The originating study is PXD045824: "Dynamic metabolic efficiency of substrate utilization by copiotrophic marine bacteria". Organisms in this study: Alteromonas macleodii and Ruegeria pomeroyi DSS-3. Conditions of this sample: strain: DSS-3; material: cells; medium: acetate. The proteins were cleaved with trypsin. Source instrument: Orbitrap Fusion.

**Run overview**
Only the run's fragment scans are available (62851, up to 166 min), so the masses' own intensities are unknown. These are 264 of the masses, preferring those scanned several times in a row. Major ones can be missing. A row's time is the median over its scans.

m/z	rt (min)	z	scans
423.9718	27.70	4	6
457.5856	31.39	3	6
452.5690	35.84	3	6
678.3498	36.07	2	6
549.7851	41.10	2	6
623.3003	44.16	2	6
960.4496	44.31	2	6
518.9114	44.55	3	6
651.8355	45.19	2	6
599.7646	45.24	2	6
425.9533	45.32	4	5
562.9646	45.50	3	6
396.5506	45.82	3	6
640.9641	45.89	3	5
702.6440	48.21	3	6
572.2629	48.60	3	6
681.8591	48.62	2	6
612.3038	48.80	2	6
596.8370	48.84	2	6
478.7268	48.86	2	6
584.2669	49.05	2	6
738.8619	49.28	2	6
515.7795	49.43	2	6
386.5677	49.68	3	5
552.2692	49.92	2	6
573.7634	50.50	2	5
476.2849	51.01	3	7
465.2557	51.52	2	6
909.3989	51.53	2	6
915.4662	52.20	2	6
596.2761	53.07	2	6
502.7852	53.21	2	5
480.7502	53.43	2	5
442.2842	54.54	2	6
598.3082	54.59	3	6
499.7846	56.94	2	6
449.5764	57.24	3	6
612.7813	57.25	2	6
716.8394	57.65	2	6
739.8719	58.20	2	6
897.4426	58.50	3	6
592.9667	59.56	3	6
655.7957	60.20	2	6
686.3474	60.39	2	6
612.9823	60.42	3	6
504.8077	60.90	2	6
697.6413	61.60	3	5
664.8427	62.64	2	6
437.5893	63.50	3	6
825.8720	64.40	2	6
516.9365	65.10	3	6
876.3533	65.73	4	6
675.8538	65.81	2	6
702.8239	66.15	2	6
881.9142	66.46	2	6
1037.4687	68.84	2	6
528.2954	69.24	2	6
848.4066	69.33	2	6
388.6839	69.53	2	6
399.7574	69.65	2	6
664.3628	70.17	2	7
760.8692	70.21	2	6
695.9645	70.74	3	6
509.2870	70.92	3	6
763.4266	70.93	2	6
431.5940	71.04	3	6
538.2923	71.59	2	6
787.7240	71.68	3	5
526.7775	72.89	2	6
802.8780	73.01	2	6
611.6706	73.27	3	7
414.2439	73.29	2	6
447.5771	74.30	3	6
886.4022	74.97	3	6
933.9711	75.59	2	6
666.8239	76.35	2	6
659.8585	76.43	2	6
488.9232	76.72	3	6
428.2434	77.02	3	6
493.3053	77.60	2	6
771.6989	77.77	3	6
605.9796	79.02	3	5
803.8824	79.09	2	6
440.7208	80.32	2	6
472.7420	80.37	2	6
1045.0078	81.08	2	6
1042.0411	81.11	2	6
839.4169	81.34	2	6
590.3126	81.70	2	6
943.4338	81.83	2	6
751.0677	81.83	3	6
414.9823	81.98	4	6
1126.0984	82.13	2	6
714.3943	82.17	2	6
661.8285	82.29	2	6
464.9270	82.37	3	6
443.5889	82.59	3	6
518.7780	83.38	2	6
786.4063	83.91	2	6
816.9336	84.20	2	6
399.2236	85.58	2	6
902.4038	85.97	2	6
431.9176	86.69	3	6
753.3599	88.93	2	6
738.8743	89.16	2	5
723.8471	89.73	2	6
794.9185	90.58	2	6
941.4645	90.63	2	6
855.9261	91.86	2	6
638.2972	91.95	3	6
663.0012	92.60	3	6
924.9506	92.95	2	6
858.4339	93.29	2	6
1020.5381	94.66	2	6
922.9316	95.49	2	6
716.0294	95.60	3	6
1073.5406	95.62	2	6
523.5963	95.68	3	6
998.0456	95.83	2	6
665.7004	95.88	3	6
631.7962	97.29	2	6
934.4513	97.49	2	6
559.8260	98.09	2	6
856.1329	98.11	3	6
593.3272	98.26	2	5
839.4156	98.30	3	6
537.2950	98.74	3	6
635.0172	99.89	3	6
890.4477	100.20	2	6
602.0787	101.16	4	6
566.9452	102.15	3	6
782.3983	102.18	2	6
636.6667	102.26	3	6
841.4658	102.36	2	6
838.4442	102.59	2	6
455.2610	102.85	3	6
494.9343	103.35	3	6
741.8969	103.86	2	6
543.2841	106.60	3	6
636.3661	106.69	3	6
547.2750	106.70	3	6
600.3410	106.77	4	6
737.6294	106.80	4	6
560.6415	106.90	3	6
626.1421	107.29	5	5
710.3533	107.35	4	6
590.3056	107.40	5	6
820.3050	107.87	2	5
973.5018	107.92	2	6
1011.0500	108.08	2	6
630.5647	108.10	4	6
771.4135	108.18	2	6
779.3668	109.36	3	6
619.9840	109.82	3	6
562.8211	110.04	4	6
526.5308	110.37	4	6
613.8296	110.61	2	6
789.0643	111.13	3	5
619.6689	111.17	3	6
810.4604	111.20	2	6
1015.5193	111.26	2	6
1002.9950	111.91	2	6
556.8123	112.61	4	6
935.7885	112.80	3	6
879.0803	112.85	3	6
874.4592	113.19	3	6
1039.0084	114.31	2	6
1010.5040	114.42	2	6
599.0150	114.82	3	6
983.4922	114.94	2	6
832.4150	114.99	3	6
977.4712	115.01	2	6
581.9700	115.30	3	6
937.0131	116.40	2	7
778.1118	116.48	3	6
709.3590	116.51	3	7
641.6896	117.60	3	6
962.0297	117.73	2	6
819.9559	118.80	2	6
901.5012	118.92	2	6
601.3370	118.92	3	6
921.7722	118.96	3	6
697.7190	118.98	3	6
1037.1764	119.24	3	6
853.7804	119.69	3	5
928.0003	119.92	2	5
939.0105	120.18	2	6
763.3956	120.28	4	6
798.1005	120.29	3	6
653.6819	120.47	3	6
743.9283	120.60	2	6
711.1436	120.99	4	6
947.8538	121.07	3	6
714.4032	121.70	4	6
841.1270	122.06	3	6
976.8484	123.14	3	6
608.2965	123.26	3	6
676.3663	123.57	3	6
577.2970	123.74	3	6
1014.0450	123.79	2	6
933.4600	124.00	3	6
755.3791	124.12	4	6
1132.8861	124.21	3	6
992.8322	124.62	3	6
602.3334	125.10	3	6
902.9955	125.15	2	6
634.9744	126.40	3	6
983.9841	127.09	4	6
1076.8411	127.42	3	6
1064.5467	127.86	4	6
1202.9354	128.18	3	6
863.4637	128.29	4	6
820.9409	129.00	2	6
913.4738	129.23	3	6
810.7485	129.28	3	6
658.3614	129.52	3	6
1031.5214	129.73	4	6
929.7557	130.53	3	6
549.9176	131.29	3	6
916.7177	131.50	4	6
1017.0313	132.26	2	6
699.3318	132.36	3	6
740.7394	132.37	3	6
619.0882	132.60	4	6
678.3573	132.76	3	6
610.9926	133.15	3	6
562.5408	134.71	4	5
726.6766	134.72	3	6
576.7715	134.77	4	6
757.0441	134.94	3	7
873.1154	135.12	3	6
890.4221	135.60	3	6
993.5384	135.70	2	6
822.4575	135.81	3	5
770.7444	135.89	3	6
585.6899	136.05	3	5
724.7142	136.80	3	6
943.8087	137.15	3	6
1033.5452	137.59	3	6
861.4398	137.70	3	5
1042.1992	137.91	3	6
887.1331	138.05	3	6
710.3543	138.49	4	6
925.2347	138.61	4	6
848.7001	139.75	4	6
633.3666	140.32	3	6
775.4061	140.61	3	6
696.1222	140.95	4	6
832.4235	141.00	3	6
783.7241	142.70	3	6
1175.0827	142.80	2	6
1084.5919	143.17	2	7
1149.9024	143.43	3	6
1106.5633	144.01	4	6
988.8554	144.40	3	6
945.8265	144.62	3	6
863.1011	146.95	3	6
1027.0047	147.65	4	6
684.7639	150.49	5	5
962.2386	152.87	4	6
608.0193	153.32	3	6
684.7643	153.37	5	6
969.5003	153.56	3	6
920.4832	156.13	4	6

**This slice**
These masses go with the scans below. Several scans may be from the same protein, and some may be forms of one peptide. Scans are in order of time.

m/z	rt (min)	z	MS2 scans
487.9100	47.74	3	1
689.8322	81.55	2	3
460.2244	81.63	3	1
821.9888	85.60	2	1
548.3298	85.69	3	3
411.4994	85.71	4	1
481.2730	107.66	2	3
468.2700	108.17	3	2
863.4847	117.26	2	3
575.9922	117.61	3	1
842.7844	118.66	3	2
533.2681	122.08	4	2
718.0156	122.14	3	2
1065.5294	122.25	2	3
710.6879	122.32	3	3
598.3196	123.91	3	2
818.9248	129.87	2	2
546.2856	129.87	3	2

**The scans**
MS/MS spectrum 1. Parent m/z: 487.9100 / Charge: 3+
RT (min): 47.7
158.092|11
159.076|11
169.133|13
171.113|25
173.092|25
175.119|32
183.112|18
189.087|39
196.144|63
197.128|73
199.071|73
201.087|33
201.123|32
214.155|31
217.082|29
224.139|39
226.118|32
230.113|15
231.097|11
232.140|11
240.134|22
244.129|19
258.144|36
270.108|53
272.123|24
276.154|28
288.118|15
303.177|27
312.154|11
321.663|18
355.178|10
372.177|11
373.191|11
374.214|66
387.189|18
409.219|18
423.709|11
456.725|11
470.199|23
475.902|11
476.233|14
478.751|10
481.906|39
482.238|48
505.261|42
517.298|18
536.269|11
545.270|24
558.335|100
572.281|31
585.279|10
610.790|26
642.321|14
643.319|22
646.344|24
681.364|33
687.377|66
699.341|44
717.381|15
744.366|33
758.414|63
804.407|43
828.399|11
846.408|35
Candidate peptides: {"QLMDKFGHTQEK": "almost certain"}
Source protein: Chromosome partitioning protein parB (parB, Q5LWG0)
What each peak is: 276.154 y2, 505.261 y4, 642.321 y5, 321.663 y5(2+), 699.341 y6, 846.408 y7, 423.709 y7(2+), 545.270 y9(2+), 610.790 y10(2+), 373.191 b3, 258.144 y2-H2O, 387.189 y3-NH3, 244.129 y4-H2O(2+), 828.399 y7-H2O, 478.751 y8-H2O(2+), 536.269 y9-H2O(2+), 224.139 b2-H2O, 355.178 b3-H2O, 585.279 b10-NH3(2+), 214.155 a2, 481.906 precursor-H2O(3+), 482.238 precursor-NH3(3+)
Further peaks fit a co-eluting peptide: EVTAYYAR/2 at m/z 486.74, with 175.119 y1, 409.219 y3, 572.281 y4, 643.319 y5, 744.366 y6

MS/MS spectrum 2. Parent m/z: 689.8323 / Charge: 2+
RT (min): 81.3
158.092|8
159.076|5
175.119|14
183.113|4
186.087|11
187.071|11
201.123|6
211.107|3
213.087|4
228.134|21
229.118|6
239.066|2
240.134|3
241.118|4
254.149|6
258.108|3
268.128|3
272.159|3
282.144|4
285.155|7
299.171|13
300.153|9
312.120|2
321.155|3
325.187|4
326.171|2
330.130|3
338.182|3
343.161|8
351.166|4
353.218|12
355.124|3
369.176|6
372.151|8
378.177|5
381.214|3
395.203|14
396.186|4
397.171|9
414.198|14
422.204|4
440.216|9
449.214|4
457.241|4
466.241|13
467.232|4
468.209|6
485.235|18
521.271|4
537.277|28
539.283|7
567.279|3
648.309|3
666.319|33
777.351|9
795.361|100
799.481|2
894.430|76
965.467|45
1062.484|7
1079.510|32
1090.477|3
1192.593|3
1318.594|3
Candidate peptides: {"ADLNAVEEAAGYR": "almost certain"}
Source protein: Chromosome partitioning protein parB (parB, Q5LWG0)
What each peak is: 175.119 y1, 338.182 y2, 395.203 y3, 466.241 y4, 537.277 y5, 666.319 y6, 795.361 y7, 894.430 y8, 965.467 y9, 1079.510 y10, 1192.593 y11, 187.071 b2, 300.153 b3, 414.198 b4, 485.235 b5, 158.092 y1-NH3, 321.155 y2-NH3, 378.177 y3-NH3, 449.214 y4-NH3, 648.309 y6-H2O, 777.351 y7-H2O, 1062.484 y10-NH3, 282.144 b3-H2O, 396.186 b4-H2O, 397.171 b4-NH3, 468.209 b5-NH3, 567.279 b6-NH3, 159.076 a2, 272.159 a3, 457.241 a5, 186.087 NA internal, 201.123 DL-CO internal, 228.134 LN internal, 229.118 DL internal, 285.155 NAV internal, 299.171 LNA internal, 312.120 EEA-H2O internal, 330.130 EEA internal, 343.161 DLN internal

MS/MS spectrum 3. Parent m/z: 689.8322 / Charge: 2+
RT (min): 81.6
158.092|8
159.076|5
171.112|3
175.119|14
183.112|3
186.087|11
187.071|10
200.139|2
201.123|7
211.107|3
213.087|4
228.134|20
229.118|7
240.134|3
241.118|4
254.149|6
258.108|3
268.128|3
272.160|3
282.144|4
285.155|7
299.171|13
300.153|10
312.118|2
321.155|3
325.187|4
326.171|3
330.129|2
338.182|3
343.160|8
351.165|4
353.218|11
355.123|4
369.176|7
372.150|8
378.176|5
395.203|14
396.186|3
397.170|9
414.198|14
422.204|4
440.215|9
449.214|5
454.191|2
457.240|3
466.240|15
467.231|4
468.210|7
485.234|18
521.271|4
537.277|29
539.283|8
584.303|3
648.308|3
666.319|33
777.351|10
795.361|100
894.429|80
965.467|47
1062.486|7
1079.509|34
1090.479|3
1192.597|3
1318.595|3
The same precursor as scan 2 and at about the same time. Shared peaks include scan 2's y4, y5, y6, y7, y8, y9, y10 and y11.
Candidate peptides: {"ADLNAVEEAAGYR": "almost certain"}
Source protein: Chromosome partitioning protein parB (parB, Q5LWG0)
What each peak is: 175.119 y1, 338.182 y2, 395.203 y3, 466.240 y4, 537.277 y5, 666.319 y6, 795.361 y7, 894.429 y8, 965.467 y9, 1079.509 y10, 1192.597 y11, 187.071 b2, 300.153 b3, 414.198 b4, 485.234 b5, 584.303 b6, 158.092 y1-NH3, 321.155 y2-NH3, 378.176 y3-NH3, 449.214 y4-NH3, 648.308 y6-H2O, 777.351 y7-H2O, 1062.486 y10-NH3, 282.144 b3-H2O, 396.186 b4-H2O, 397.170 b4-NH3, 468.210 b5-NH3, 159.076 a2, 272.160 a3, 457.240 a5, 171.112 AV internal, 186.087 NA internal, 200.139 LN-CO internal, 201.123 DL-CO internal, 228.134 LN internal, 229.118 DL internal, 285.155 NAV internal, 299.171 LNA internal, 312.118 EEA-H2O internal, 330.129 EEA internal, 343.160 DLN internal

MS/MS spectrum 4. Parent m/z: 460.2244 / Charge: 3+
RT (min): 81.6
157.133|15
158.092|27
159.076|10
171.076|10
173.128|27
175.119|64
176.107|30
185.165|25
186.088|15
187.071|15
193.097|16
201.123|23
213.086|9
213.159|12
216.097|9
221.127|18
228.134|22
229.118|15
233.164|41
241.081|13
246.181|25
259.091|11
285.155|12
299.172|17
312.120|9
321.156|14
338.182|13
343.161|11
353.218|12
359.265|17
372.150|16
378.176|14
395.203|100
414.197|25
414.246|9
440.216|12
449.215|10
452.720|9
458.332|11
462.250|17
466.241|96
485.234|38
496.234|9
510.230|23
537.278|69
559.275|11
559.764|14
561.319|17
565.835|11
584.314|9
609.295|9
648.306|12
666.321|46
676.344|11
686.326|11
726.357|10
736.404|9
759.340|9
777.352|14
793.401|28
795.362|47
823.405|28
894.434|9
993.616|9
The same neutral mass as scan 2, in a different charge state and at about the same time. The peaks in common include scan 2's y1, y2, y3, y4, y5, y6, y7 and y8.
Candidate peptides: {"ADLNAVEEAAGYR": "almost certain"}
Source protein: Chromosome partitioning protein parB (parB, Q5LWG0)
What each peak is: 175.119 y1, 338.182 y2, 395.203 y3, 466.241 y4, 537.278 y5, 666.321 y6, 795.362 y7, 894.434 y8, 187.071 b2, 414.197 b4, 485.234 b5, 158.092 y1-NH3, 321.156 y2-NH3, 378.176 y3-NH3, 449.215 y4-NH3, 648.306 y6-H2O, 777.352 y7-H2O, 159.076 a2, 186.088 NA internal, 201.123 DL-CO internal, 228.134 LN internal, 229.118 DL internal, 241.081 EE-H2O internal, 259.091 EE internal, 285.155 NAV internal, 299.172 LNA internal, 343.161 DLN internal

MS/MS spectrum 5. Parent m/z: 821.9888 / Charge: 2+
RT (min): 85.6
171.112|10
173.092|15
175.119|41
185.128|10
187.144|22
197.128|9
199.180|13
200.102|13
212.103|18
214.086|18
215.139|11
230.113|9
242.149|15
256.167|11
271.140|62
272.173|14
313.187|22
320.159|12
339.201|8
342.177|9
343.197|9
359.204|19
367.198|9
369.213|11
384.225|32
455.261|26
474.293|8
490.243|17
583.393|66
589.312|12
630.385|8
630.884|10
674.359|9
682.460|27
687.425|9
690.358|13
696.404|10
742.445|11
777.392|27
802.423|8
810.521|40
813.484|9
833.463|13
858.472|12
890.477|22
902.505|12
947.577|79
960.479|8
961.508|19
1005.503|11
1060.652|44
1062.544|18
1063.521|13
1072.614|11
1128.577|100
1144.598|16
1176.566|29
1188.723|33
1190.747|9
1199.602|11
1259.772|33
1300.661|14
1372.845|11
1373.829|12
Candidate peptides: {"AAQLAQLHQVPVLVR": "almost certain"}
Source protein: Chromosome partitioning protein parB (parB, Q5LWG0)
What each peak is: 175.119 y1, 583.393 y5, 682.460 y6, 810.521 y7, 947.577 y8, 474.293 y8(2+), 1060.652 y9, 1188.723 y10, 630.385 y11(2+), 1372.845 y12, 271.140 b3, 384.225 b4, 455.261 b5, 696.404 b7, 833.463 b8, 742.445 y13-NH3(2+), 367.198 b4-NH3, 813.484 precursor-NH3(2+), 185.128 LA internal, 197.128 VP internal, 200.102 AQ internal, 242.149 QL internal, 313.187 AQL internal, 630.884 y11(2+) M+1
Further peaks fit a co-eluting peptide: TLQTAPAGTAWGEAIR/2 at m/z 821.93, with 215.139 b2, 343.197 b3, 802.423 y7, 1128.577 y11, 1300.661 y13

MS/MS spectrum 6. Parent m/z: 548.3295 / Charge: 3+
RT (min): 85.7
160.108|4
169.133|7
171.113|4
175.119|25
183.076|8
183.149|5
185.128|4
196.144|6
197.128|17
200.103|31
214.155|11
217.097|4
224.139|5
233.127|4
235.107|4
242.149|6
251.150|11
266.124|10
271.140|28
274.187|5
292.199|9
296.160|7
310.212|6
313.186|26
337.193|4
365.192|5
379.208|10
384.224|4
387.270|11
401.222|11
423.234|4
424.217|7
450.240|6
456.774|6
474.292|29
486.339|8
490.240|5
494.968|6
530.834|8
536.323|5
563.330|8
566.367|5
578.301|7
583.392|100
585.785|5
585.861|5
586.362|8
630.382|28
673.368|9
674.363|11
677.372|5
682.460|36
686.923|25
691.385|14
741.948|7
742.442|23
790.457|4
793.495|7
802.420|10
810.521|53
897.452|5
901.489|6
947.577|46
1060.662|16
The same neutral mass as scan 5, at another charge and at about the same time. The peaks in common include scan 5's y1, y5, y6, y7, y8, y8(2+), y9 and y11(2+).
Candidate peptides: {"AAQLAQLHQVPVLVR": "almost certain"}
Source protein: Chromosome partitioning protein parB (parB, Q5LWG0)
What each peak is: 175.119 y1, 274.187 y2, 387.270 y3, 486.339 y4, 583.392 y5, 292.199 y5(2+), 682.460 y6, 810.521 y7, 947.577 y8, 474.292 y8(2+), 1060.662 y9, 530.834 y9(2+), 630.382 y11(2+), 686.923 y12(2+), 271.140 b3, 384.224 b4, 566.367 y5-NH3, 793.495 y7-NH3, 742.442 y13-NH3(2+), 169.133 VP-CO internal, 185.128 LA internal, 197.128 VP internal, 200.103 AQ internal, 214.155 QL-CO internal, 242.149 QL internal, 251.150 LH internal, 266.124 HQ internal, 310.212 PVL internal, 313.186 AQL internal, 365.192 HQV internal, 379.208 QLH internal

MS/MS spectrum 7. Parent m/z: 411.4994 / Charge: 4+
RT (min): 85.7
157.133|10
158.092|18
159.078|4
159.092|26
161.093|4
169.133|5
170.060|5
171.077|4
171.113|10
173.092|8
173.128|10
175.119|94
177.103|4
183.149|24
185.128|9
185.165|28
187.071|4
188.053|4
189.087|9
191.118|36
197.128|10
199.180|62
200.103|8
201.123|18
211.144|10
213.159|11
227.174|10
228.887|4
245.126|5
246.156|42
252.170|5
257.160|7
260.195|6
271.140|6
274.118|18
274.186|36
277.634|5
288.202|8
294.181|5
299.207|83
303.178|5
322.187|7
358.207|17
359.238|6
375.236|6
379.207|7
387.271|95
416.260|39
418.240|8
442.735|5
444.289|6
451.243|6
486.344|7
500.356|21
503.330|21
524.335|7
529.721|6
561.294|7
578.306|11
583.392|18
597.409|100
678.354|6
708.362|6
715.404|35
Same neutral mass as scan 6, in a different charge state and at about the same time. Recurring here: scan 6's b3, y1, y2, y3, y4 and y5.
Candidate peptides: {"AAQLAQLHQVPVLVR": "highly likely"}
Source protein: Chromosome partitioning protein parB (parB, Q5LWG0)
What each peak is: 175.119 y1, 274.186 y2, 387.271 y3, 486.344 y4, 583.392 y5, 271.140 b3, 158.092 y1-NH3, 257.160 y2-NH3, 379.207 QLH internal

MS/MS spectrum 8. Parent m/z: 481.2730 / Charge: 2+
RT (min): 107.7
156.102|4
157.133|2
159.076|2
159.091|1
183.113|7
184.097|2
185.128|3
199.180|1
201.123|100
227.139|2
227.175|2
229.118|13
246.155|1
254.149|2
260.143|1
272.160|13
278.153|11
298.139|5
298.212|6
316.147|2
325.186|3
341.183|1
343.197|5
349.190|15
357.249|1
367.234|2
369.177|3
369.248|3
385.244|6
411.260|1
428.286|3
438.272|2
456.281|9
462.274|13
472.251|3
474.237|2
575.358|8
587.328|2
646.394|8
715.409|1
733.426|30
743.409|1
Candidate peptides: {"DLSAILAMK": "almost certain"}
Source protein: Chromosome partitioning protein parB (parB, Q5LWG0)
What each peak is: 278.153 y2, 349.190 y3, 462.274 y4, 575.358 y5, 646.394 y6, 733.426 y7, 229.118 b2, 316.147 b3, 260.143 y2-H2O, 715.409 y7-H2O, 298.139 b3-H2O, 369.177 b4-H2O, 201.123 a2, 157.133 AI-CO internal, 159.076 SA internal, 185.128 AI internal, 199.180 IL-CO internal, 227.175 IL internal, 254.149 LSA-H2O internal, 272.160 LSA internal, 298.212 AIL internal, 369.248 AILA internal, 385.244 LSAI internal

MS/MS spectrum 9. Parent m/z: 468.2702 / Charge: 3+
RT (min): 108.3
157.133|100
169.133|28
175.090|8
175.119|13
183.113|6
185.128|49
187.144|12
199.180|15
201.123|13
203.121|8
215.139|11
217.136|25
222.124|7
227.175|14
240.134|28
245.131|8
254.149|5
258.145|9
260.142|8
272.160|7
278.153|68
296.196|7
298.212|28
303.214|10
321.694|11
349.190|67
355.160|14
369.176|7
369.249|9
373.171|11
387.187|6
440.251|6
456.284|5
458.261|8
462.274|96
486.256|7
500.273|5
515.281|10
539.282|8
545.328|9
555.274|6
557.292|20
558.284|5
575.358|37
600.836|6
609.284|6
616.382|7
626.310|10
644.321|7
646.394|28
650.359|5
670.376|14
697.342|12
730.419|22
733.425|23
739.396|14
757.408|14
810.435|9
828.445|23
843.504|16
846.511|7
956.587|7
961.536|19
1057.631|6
Against scan 8, the neutral mass is about 441.26 Da heavier. Recurring here: that scan's y2, y3, y4, y5, y6 and y7. Shifted by that mass: that scan's b2 to 670.376 (b6 here), b3 to 757.408 (b7 here).
Candidate peptides: {"ALEKDLSAILAMK": "almost certain"}
Source protein: Chromosome partitioning protein parB (parB, Q5LWG0)
What each peak is: 278.153 y2, 349.190 y3, 462.274 y4, 575.358 y5, 646.394 y6, 733.425 y7, 846.511 y8, 961.536 y9, 185.128 b2, 557.292 b5, 670.376 b6, 757.408 b7, 828.445 b8, 260.142 y2-H2O, 600.836 y11-H2O(2+), 539.282 b5-H2O, 739.396 b7-H2O, 810.435 b8-H2O, 157.133 a2, 183.113 LS-H2O internal, 199.180 IL-CO internal, 201.123 LS internal, 227.175 IL internal, 240.134 EK-H2O internal, 254.149 LSA-H2O internal, 258.145 EK internal, 272.160 LSA internal, 298.212 AIL internal, 355.160 EKD-H2O internal, 369.249 AILA internal, 373.171 EKD internal, 387.187 DLSA internal, 486.256 LEKD internal

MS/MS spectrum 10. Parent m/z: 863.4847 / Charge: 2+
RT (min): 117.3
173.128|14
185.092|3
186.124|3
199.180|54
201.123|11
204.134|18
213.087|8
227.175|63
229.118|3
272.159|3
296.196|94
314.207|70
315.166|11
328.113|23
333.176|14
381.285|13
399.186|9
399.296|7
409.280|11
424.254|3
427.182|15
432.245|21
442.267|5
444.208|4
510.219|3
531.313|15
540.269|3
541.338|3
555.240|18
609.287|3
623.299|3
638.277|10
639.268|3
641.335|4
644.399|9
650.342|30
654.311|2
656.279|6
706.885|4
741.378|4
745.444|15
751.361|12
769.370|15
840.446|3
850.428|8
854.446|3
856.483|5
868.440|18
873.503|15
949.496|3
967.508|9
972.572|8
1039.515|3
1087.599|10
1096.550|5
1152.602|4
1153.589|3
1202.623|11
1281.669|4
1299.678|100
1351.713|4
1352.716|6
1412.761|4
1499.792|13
Candidate peptides: {"LLSLPDDVQTLVVEGK": "almost certain"}
Source protein: Chromosome partitioning protein parB (parB, Q5LWG0)
What each peak is: 204.134 y2, 333.176 y3, 432.245 y4, 531.313 y5, 644.399 y6, 745.444 y7, 873.503 y8, 972.572 y9, 1087.599 y10, 1202.623 y11, 1299.678 y12, 650.342 y12(2+), 1412.761 y13, 706.885 y13(2+), 1499.792 y14, 227.175 b2, 314.207 b3, 186.124 y2-H2O, 315.166 y3-H2O, 856.483 y8-NH3, 1281.669 y12-H2O, 641.335 y12-H2O(2+), 296.196 b3-H2O, 409.280 b4-H2O, 199.180 a2, 173.128 LS-CO internal, 185.092 PD-CO internal, 201.123 LS internal, 213.087 PD internal, 229.118 VE internal, 328.113 PDD internal, 427.182 PDDV internal, 442.267 VQTL internal, 444.208 DVQT internal, 555.240 PDDVQ internal

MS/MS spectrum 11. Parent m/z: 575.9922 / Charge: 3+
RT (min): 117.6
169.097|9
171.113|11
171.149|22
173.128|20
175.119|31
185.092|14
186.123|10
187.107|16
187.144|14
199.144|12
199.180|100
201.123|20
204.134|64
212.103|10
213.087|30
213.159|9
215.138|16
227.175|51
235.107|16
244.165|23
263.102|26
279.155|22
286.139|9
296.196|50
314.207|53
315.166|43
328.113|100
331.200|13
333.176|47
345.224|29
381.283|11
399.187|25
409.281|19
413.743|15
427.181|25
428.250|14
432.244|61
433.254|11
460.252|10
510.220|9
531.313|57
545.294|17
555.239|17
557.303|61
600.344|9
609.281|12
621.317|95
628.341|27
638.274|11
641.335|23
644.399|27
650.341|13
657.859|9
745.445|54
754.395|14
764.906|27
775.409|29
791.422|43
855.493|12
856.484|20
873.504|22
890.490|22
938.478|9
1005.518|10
Same neutral mass as scan 10, in a different charge state and at about the same time. Shared peaks include scan 10's y2, y3, y4, y5, y6, y7, y8 and y12(2+).
Candidate peptides: {"LLSLPDDVQTLVVEGK": "almost certain"}
Source protein: Chromosome partitioning protein parB (parB, Q5LWG0)
What each peak is: 204.134 y2, 333.176 y3, 432.244 y4, 531.313 y5, 644.399 y6, 745.445 y7, 873.504 y8, 650.341 y12(2+), 227.175 b2, 314.207 b3, 754.395 b7, 186.123 y2-H2O, 187.107 y2-NH3, 315.166 y3-H2O, 855.493 y8-H2O, 856.484 y8-NH3, 428.250 y8-H2O(2+), 641.335 y12-H2O(2+), 296.196 b3-H2O, 409.281 b4-H2O, 199.180 a2, 171.149 VV-CO internal, 173.128 LS-CO internal, 185.092 PD-CO internal, 187.144 TL-CO internal, 199.144 VV internal, 201.123 LS internal, 213.087 PD internal, 213.159 LV internal, 215.138 TL internal, 286.139 VEG internal, 328.113 PDD internal, 427.181 PDDV internal, 555.239 PDDVQ internal
Further peaks fit a co-eluting peptide: AGC[Carbamidomethyl]DGILTYFAPDVAR/3 at m/z 575.95, with 175.119 y1, 345.224 y3, 460.252 y4, 557.303 y5, 628.341 y6, 775.409 y7, 938.478 y8

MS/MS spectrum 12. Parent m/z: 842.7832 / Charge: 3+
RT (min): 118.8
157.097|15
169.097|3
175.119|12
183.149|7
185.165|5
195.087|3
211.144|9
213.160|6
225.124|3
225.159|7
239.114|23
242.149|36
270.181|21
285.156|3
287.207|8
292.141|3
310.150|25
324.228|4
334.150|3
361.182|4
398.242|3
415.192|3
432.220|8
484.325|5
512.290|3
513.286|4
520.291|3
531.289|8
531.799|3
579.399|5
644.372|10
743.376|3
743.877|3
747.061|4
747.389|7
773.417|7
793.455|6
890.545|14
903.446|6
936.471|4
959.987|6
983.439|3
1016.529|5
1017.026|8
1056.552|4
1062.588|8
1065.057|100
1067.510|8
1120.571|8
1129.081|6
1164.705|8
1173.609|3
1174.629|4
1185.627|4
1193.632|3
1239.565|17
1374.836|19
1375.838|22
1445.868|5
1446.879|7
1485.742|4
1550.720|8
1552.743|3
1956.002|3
Candidate peptides: {"GVLQPLIVRPVDGDMYEIVAGER": "almost certain"}
Source protein: Chromosome partitioning protein parB (parB, Q5LWG0)
What each peak is: 175.119 y1, 361.182 y3, 432.220 y4, 531.289 y5, 644.372 y6, 773.417 y7, 936.471 y8, 1067.510 y9, 1239.565 y11, 1550.720 y14, 903.446 y16(2+), 959.987 y17(2+), 1016.529 y18(2+), 1065.057 y19(2+), 1129.081 y20(2+), 1185.627 y21(2+), 157.097 b2, 270.181 b3, 398.242 b4, 415.192 y4-NH3, 1056.552 y19-NH3(2+), 1120.571 y20-NH3(2+), 183.149 PL-CO internal, 185.165 VL-CO internal, 211.144 PL internal, 213.160 VL internal, 242.149 LQ internal, 324.228 PLI internal, 579.399 PLIVR internal, 1017.026 y18(2+) M+1

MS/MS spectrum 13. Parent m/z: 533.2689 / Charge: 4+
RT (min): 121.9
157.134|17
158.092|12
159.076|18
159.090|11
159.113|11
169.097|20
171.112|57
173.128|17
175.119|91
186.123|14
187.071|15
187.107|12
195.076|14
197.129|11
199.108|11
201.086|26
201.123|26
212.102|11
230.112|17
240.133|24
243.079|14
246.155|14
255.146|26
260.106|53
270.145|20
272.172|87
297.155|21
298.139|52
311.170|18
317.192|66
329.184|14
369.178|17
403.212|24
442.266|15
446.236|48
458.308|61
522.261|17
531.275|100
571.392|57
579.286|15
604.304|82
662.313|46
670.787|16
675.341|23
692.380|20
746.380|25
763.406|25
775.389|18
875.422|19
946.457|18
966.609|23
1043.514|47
Candidate peptides: {"GLSALMADVTQPAEAAASEAAR": "almost certain"}
Source protein: Chromosome partitioning protein parB (parB, Q5LWG0)
What each peak is: 175.119 y1, 246.155 y2, 317.192 y3, 446.236 y4, 604.304 y6, 675.341 y7, 746.380 y8, 875.422 y9, 946.457 y10, 1043.514 y11, 522.261 y11(2+), 171.112 b2, 329.184 b4, 442.266 b5, 158.092 y1-NH3, 240.133 b3-H2O, 311.170 b4-H2O, 212.102 AAS-H2O internal, 230.112 AAS internal, 297.155 QPA internal, 298.139 PAE internal, 369.178 PAEA internal

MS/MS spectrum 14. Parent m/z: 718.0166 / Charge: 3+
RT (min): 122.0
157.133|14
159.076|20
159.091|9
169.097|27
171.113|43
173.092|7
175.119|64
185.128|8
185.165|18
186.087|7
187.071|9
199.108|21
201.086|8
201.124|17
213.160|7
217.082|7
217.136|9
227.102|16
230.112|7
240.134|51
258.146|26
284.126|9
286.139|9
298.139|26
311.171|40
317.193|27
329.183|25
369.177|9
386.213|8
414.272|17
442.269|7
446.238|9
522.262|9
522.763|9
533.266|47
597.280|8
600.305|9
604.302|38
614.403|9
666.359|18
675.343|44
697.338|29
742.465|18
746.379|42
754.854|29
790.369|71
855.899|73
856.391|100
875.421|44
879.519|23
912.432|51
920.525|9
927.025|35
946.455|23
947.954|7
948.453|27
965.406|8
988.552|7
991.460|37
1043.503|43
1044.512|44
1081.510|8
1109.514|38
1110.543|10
Candidate peptides: not identified

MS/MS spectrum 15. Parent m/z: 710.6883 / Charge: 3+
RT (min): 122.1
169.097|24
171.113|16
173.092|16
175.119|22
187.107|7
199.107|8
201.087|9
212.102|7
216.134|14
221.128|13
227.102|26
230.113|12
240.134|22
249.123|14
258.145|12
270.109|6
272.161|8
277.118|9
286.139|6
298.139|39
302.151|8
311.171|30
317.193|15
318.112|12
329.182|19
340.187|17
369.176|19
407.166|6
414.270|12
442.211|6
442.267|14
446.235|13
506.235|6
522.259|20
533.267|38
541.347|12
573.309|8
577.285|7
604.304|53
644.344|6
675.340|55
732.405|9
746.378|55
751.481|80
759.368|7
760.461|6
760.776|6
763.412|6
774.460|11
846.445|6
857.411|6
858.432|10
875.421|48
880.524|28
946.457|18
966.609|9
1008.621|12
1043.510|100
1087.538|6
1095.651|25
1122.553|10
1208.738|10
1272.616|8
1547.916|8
Same neutral mass as scan 13, in a different charge state and at about the same time. Shared peaks include that scan's y4, y6, y7, y8, y9, y10, y11 and y11(2+).
Candidate peptides: {"GLSALMADVTQPAEAAASEAAR": "almost certain"}
Source protein: Chromosome partitioning protein parB (parB, Q5LWG0)
What each peak is: 175.119 y1, 317.193 y3, 446.235 y4, 533.267 y5, 604.304 y6, 675.340 y7, 746.378 y8, 875.421 y9, 946.457 y10, 1043.510 y11, 522.259 y11(2+), 1272.616 y13, 171.113 b2, 258.145 b3, 329.182 b4, 442.267 b5, 573.309 b6, 644.344 b7, 759.368 b8, 858.432 b9, 1087.538 b11, 857.411 y9-H2O, 577.285 y12-H2O(2+), 240.134 b3-H2O, 311.171 b4-H2O, 414.270 a5, 169.097 PA internal, 201.087 AE internal, 212.102 TQ-H2O internal, 230.113 TQ internal, 272.161 LSA internal, 286.139 ADV internal, 298.139 PAE internal, 318.112 MAD internal, 369.176 PAEA internal
Further peaks fit a co-eluting peptide: ATFENPGDHVLLPEIISKEPLGPLVR/4 at m/z 711.14, with 173.092 b2, 541.347 y5, 751.481 y7, 880.524 y8, 1008.621 y9, 1095.651 y10, 1208.738 y11, 1547.916 y14

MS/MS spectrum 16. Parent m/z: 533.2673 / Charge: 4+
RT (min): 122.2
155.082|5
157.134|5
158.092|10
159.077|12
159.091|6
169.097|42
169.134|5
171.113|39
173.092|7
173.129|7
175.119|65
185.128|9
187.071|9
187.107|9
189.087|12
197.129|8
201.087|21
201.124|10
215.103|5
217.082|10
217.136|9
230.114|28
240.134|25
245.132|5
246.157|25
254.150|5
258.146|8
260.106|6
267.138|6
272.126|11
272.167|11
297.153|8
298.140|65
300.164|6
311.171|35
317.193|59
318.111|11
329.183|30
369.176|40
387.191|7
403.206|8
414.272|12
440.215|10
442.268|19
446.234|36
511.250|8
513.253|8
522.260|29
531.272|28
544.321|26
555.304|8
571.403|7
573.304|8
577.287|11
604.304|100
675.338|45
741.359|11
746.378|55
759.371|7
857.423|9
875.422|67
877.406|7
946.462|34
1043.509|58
The same neutral mass as scan 15, at another charge and at about the same time. The peaks in common include that scan's y4, y6, y7, y8, y9, y10, y11 and y11(2+).
Candidate peptides: {"GLSALMADVTQPAEAAASEAAR": "almost certain"}
Source protein: Chromosome partitioning protein parB (parB, Q5LWG0)
What each peak is: 175.119 y1, 246.157 y2, 317.193 y3, 446.234 y4, 267.138 y5(2+), 604.304 y6, 675.338 y7, 746.378 y8, 875.422 y9, 946.462 y10, 1043.509 y11, 522.260 y11(2+), 171.113 b2, 258.146 b3, 329.183 b4, 442.268 b5, 573.304 b6, 759.371 b8, 158.092 y1-NH3, 300.164 y3-NH3, 857.423 y9-H2O, 513.253 y11-H2O(2+), 577.287 y12-H2O(2+), 240.134 b3-H2O, 311.171 b4-H2O, 555.304 b6-H2O, 741.359 b8-H2O, 414.272 a5, 157.134 AL-CO internal, 159.077 SA internal, 169.097 PA internal, 173.092 AE-CO internal, 173.129 LS-CO internal, 185.128 AL internal, 187.071 AD internal, 187.107 DV-CO internal, 189.087 SE-CO internal, 201.087 AE internal, 201.124 LS internal, 215.103 DV internal, 217.082 SE internal, 217.136 LM-CO internal, 230.114 TQ internal, 245.132 LM internal, 272.126 AEA internal, 298.140 PAE internal, 318.111 MAD internal, 369.176 PAEA internal, 387.191 ADVT internal, 440.215 PAEAA internal, 511.250 PAEAAA internal

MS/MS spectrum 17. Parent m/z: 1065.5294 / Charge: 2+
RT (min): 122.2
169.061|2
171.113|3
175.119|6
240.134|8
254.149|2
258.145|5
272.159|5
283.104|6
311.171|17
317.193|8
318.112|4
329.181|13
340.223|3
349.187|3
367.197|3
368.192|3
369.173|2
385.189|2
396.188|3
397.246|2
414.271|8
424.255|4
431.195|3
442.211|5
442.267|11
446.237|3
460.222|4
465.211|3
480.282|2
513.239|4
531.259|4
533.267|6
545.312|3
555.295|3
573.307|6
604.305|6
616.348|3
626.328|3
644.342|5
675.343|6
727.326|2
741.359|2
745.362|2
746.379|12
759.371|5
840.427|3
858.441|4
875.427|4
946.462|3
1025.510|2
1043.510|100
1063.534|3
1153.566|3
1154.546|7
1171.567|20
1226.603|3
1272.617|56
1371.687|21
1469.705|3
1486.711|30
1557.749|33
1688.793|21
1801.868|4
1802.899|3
The same neutral mass as scan 15, at another charge and at about the same time. Shared peaks include scan 15's y5, y6, y7, y8, y9, y10, y11 and y13.
Candidate peptides: {"GLSALMADVTQPAEAAASEAAR": "almost certain"}
Source protein: Chromosome partitioning protein parB (parB, Q5LWG0)
What each peak is: 175.119 y1, 317.193 y3, 446.237 y4, 533.267 y5, 604.305 y6, 675.343 y7, 746.379 y8, 875.427 y9, 946.462 y10, 1043.510 y11, 1171.567 y12, 1272.617 y13, 1371.687 y14, 1486.711 y15, 1557.749 y16, 1688.793 y17, 1801.868 y18, 171.113 b2, 258.145 b3, 329.181 b4, 442.267 b5, 573.307 b6, 644.342 b7, 759.371 b8, 858.441 b9, 1025.510 y11-H2O, 1153.566 y12-H2O, 1154.546 y12-NH3, 240.134 b3-H2O, 311.171 b4-H2O, 424.255 b5-H2O, 555.295 b6-H2O, 626.328 b7-H2O, 741.359 b8-H2O, 840.427 b9-H2O, 414.271 a5, 545.312 a6, 616.348 a7, 254.149 LSA-H2O internal, 272.159 LSA internal, 318.112 MAD internal, 431.195 LMAD internal

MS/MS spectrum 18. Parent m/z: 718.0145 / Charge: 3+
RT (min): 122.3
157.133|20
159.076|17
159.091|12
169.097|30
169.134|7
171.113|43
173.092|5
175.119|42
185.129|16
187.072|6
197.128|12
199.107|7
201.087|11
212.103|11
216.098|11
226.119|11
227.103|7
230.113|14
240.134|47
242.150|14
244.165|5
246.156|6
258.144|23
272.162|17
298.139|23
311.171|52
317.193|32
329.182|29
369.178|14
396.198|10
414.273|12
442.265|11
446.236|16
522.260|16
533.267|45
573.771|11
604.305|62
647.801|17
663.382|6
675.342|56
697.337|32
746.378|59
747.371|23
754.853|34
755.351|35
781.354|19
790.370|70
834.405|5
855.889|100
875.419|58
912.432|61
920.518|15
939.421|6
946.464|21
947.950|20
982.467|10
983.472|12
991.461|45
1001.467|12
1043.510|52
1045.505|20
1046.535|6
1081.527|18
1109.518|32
Candidate peptides: none found

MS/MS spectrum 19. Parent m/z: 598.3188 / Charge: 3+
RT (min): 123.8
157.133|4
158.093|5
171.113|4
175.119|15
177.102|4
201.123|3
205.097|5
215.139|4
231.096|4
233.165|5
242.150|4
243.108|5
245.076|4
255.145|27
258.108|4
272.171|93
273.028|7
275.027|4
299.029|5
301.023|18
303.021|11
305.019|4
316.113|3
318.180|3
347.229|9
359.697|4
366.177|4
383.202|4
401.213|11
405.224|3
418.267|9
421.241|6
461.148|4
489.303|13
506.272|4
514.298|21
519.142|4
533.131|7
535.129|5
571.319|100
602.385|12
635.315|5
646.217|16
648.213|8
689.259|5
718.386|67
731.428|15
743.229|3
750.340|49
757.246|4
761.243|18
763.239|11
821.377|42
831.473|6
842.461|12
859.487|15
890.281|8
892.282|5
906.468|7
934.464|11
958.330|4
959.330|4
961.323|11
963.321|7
Candidate peptides: {"RTFTEDALQELAASIK": "almost certain"}
Source protein: Chromosome partitioning protein parB (parB, Q5LWG0)
What each peak is: 347.229 y3, 418.267 y4, 489.303 y5, 602.385 y6, 731.428 y7, 859.487 y8, 405.224 b3, 506.272 b4, 635.315 b5, 750.340 b6, 821.377 b7, 934.464 b8, 201.123 y4-NH3(2+), 842.461 y8-NH3, 421.241 y8-H2O(2+), 906.468 a8, 316.113 EDA internal

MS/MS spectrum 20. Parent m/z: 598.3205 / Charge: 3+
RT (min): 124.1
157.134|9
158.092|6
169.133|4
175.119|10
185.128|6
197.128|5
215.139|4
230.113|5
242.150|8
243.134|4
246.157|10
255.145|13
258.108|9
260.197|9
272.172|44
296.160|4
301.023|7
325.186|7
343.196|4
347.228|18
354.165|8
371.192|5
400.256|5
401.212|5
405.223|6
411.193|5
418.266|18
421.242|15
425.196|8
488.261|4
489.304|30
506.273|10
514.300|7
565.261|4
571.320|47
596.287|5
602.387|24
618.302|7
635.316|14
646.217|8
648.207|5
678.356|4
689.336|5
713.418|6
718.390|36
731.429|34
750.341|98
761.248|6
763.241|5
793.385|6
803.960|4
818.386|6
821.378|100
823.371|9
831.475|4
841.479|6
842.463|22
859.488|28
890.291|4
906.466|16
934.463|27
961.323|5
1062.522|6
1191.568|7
Same precursor as scan 19 and at about the same time. The peaks in common include that scan's b7, b8, y3, y4, y5, y6, y7 and y8.
Candidate peptides: {"RTFTEDALQELAASIK": "almost certain"}
Source protein: Chromosome partitioning protein parB (parB, Q5LWG0)
What each peak is: 260.197 y2, 347.228 y3, 418.266 y4, 489.304 y5, 602.387 y6, 731.429 y7, 859.488 y8, 405.223 b3, 506.273 b4, 635.316 b5, 750.341 b6, 821.378 b7, 411.193 b7(2+), 934.463 b8, 1062.522 b9, 1191.568 b10, 596.287 b10(2+), 400.256 y4-H2O, 713.418 y7-H2O, 841.479 y8-H2O, 842.463 y8-NH3, 421.242 y8-H2O(2+), 488.261 b4-H2O, 793.385 a7, 906.466 a8, 157.134 AL-CO internal, 185.128 AL internal, 215.139 EL-CO internal, 230.113 AAS internal, 242.150 LQ internal, 243.134 EL internal, 258.108 QE internal, 343.196 LAAS internal, 371.192 LQE internal

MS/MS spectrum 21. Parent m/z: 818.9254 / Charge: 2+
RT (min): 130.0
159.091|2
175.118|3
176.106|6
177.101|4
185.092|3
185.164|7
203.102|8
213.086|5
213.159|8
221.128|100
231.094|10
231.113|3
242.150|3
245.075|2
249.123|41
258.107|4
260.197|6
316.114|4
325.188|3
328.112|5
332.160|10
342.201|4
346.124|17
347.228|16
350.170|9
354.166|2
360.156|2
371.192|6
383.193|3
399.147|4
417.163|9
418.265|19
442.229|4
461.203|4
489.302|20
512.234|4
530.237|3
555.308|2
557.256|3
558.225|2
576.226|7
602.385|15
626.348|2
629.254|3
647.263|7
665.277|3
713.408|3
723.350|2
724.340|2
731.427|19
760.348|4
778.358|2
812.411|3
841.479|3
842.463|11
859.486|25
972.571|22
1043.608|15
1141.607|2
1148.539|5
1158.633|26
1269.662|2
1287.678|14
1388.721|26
Compared with scan 19, this peptide measures about 156.10 Da lighter. Recurring here: that scan's y3, y4, y5, y6, y7 and y8. Shifted by that mass: that scan's b3 to 249.123 (b2 here), b4 to 350.170 (b3 here), b7 to 665.277 (b6 here), b8 to 778.358 (b7 here).
Candidate peptides: {"TFTEDALQELAASIK": "almost certain"}
Source protein: Chromosome partitioning protein parB (parB, Q5LWG0)
What each peak is: 260.197 y2, 347.228 y3, 418.265 y4, 489.302 y5, 602.385 y6, 731.427 y7, 859.486 y8, 972.571 y9, 1043.608 y10, 1158.633 y11, 1287.678 y12, 1388.721 y13, 249.123 b2, 350.170 b3, 665.277 b6, 778.358 b7, 1148.539 b10, 841.479 y8-H2O, 842.463 y8-NH3, 1141.607 y11-NH3, 1269.662 y12-H2O, 231.113 b2-H2O, 332.160 b3-H2O, 461.203 b4-H2O, 576.226 b5-H2O, 647.263 b6-H2O, 760.348 b7-H2O, 221.128 a2, 242.150 LQ internal, 245.075 ED internal, 258.107 QE internal, 316.114 EDA internal, 328.112 TED-H2O internal, 346.124 TED internal, 371.192 LQE internal, 417.163 TEDA internal, 442.229 ALQE internal

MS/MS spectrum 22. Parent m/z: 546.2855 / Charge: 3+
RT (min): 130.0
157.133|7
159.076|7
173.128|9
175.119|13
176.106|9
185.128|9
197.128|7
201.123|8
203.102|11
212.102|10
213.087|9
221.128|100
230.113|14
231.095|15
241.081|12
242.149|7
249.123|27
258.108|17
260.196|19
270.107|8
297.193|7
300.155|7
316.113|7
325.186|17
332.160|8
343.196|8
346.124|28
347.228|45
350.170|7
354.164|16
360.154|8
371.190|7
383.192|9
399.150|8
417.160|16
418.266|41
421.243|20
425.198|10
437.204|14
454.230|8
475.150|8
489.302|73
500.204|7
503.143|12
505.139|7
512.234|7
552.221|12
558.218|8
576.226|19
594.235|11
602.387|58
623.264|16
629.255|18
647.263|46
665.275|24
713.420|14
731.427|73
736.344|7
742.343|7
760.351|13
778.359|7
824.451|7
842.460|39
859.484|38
The same neutral mass as scan 21, in a different charge state and at about the same time. Recurring here: scan 21's b7, y2, y3, y4, y5, y6, y7 and y8.
Candidate peptides: {"TFTEDALQELAASIK": "almost certain"}
Source protein: Chromosome partitioning protein parB (parB, Q5LWG0)
What each peak is: 260.196 y2, 347.228 y3, 418.266 y4, 489.302 y5, 602.387 y6, 731.427 y7, 859.484 y8, 249.123 b2, 350.170 b3, 594.235 b5, 665.275 b6, 778.359 b7, 201.123 y4-NH3(2+), 713.420 y7-H2O, 842.460 y8-NH3, 421.243 y8-H2O(2+), 332.160 b3-H2O, 576.226 b5-H2O, 647.263 b6-H2O, 760.351 b7-H2O, 221.128 a2, 157.133 AL-CO internal, 159.076 AS internal, 185.128 AL internal, 203.102 TE-CO internal, 212.102 AAS-H2O internal, 213.087 TE-H2O internal, 230.113 AAS internal, 231.095 TE internal, 242.149 LQ internal, 258.108 QE internal, 300.155 DAL internal, 316.113 EDA internal, 343.196 LAAS internal, 346.124 TED internal, 371.190 LQE internal, 417.160 TEDA internal

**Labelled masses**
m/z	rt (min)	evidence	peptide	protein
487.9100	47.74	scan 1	QLMDKFGHTQEK	parB
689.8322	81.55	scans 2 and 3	ADLNAVEEAAGYR	parB
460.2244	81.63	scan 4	ADLNAVEEAAGYR	parB
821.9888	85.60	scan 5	AAQLAQLHQVPVLVR	parB
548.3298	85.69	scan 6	AAQLAQLHQVPVLVR	parB
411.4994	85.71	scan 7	AAQLAQLHQVPVLVR	parB
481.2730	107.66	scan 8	DLSAILAMK	parB
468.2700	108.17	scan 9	ALEKDLSAILAMK	parB
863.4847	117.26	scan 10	LLSLPDDVQTLVVEGK	parB
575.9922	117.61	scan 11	LLSLPDDVQTLVVEGK	parB
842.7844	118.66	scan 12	GVLQPLIVRPVDGDMYEIVAGER	parB
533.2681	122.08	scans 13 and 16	GLSALMADVTQPAEAAASEAAR	parB
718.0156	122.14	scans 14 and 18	no label	-
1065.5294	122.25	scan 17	GLSALMADVTQPAEAAASEAAR	parB
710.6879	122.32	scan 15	GLSALMADVTQPAEAAASEAAR	parB
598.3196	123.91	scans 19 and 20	RTFTEDALQELAASIK	parB
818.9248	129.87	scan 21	TFTEDALQELAASIK	parB
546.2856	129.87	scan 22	TFTEDALQELAASIK	parB

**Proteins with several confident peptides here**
- Scans 1, 2, 3, 4, 5, 6, 7, 8, 9, 10, 11, 12, 13, 15, 16, 17, 19, 20, 21 and 22: 10 peptides of Chromosome partitioning protein parB (parB, Q5LWG0). These scans cover residues 12-33, 53-68, 71-93, 97-111, 130-154, 172-187 and 251-263 of its 296 residues.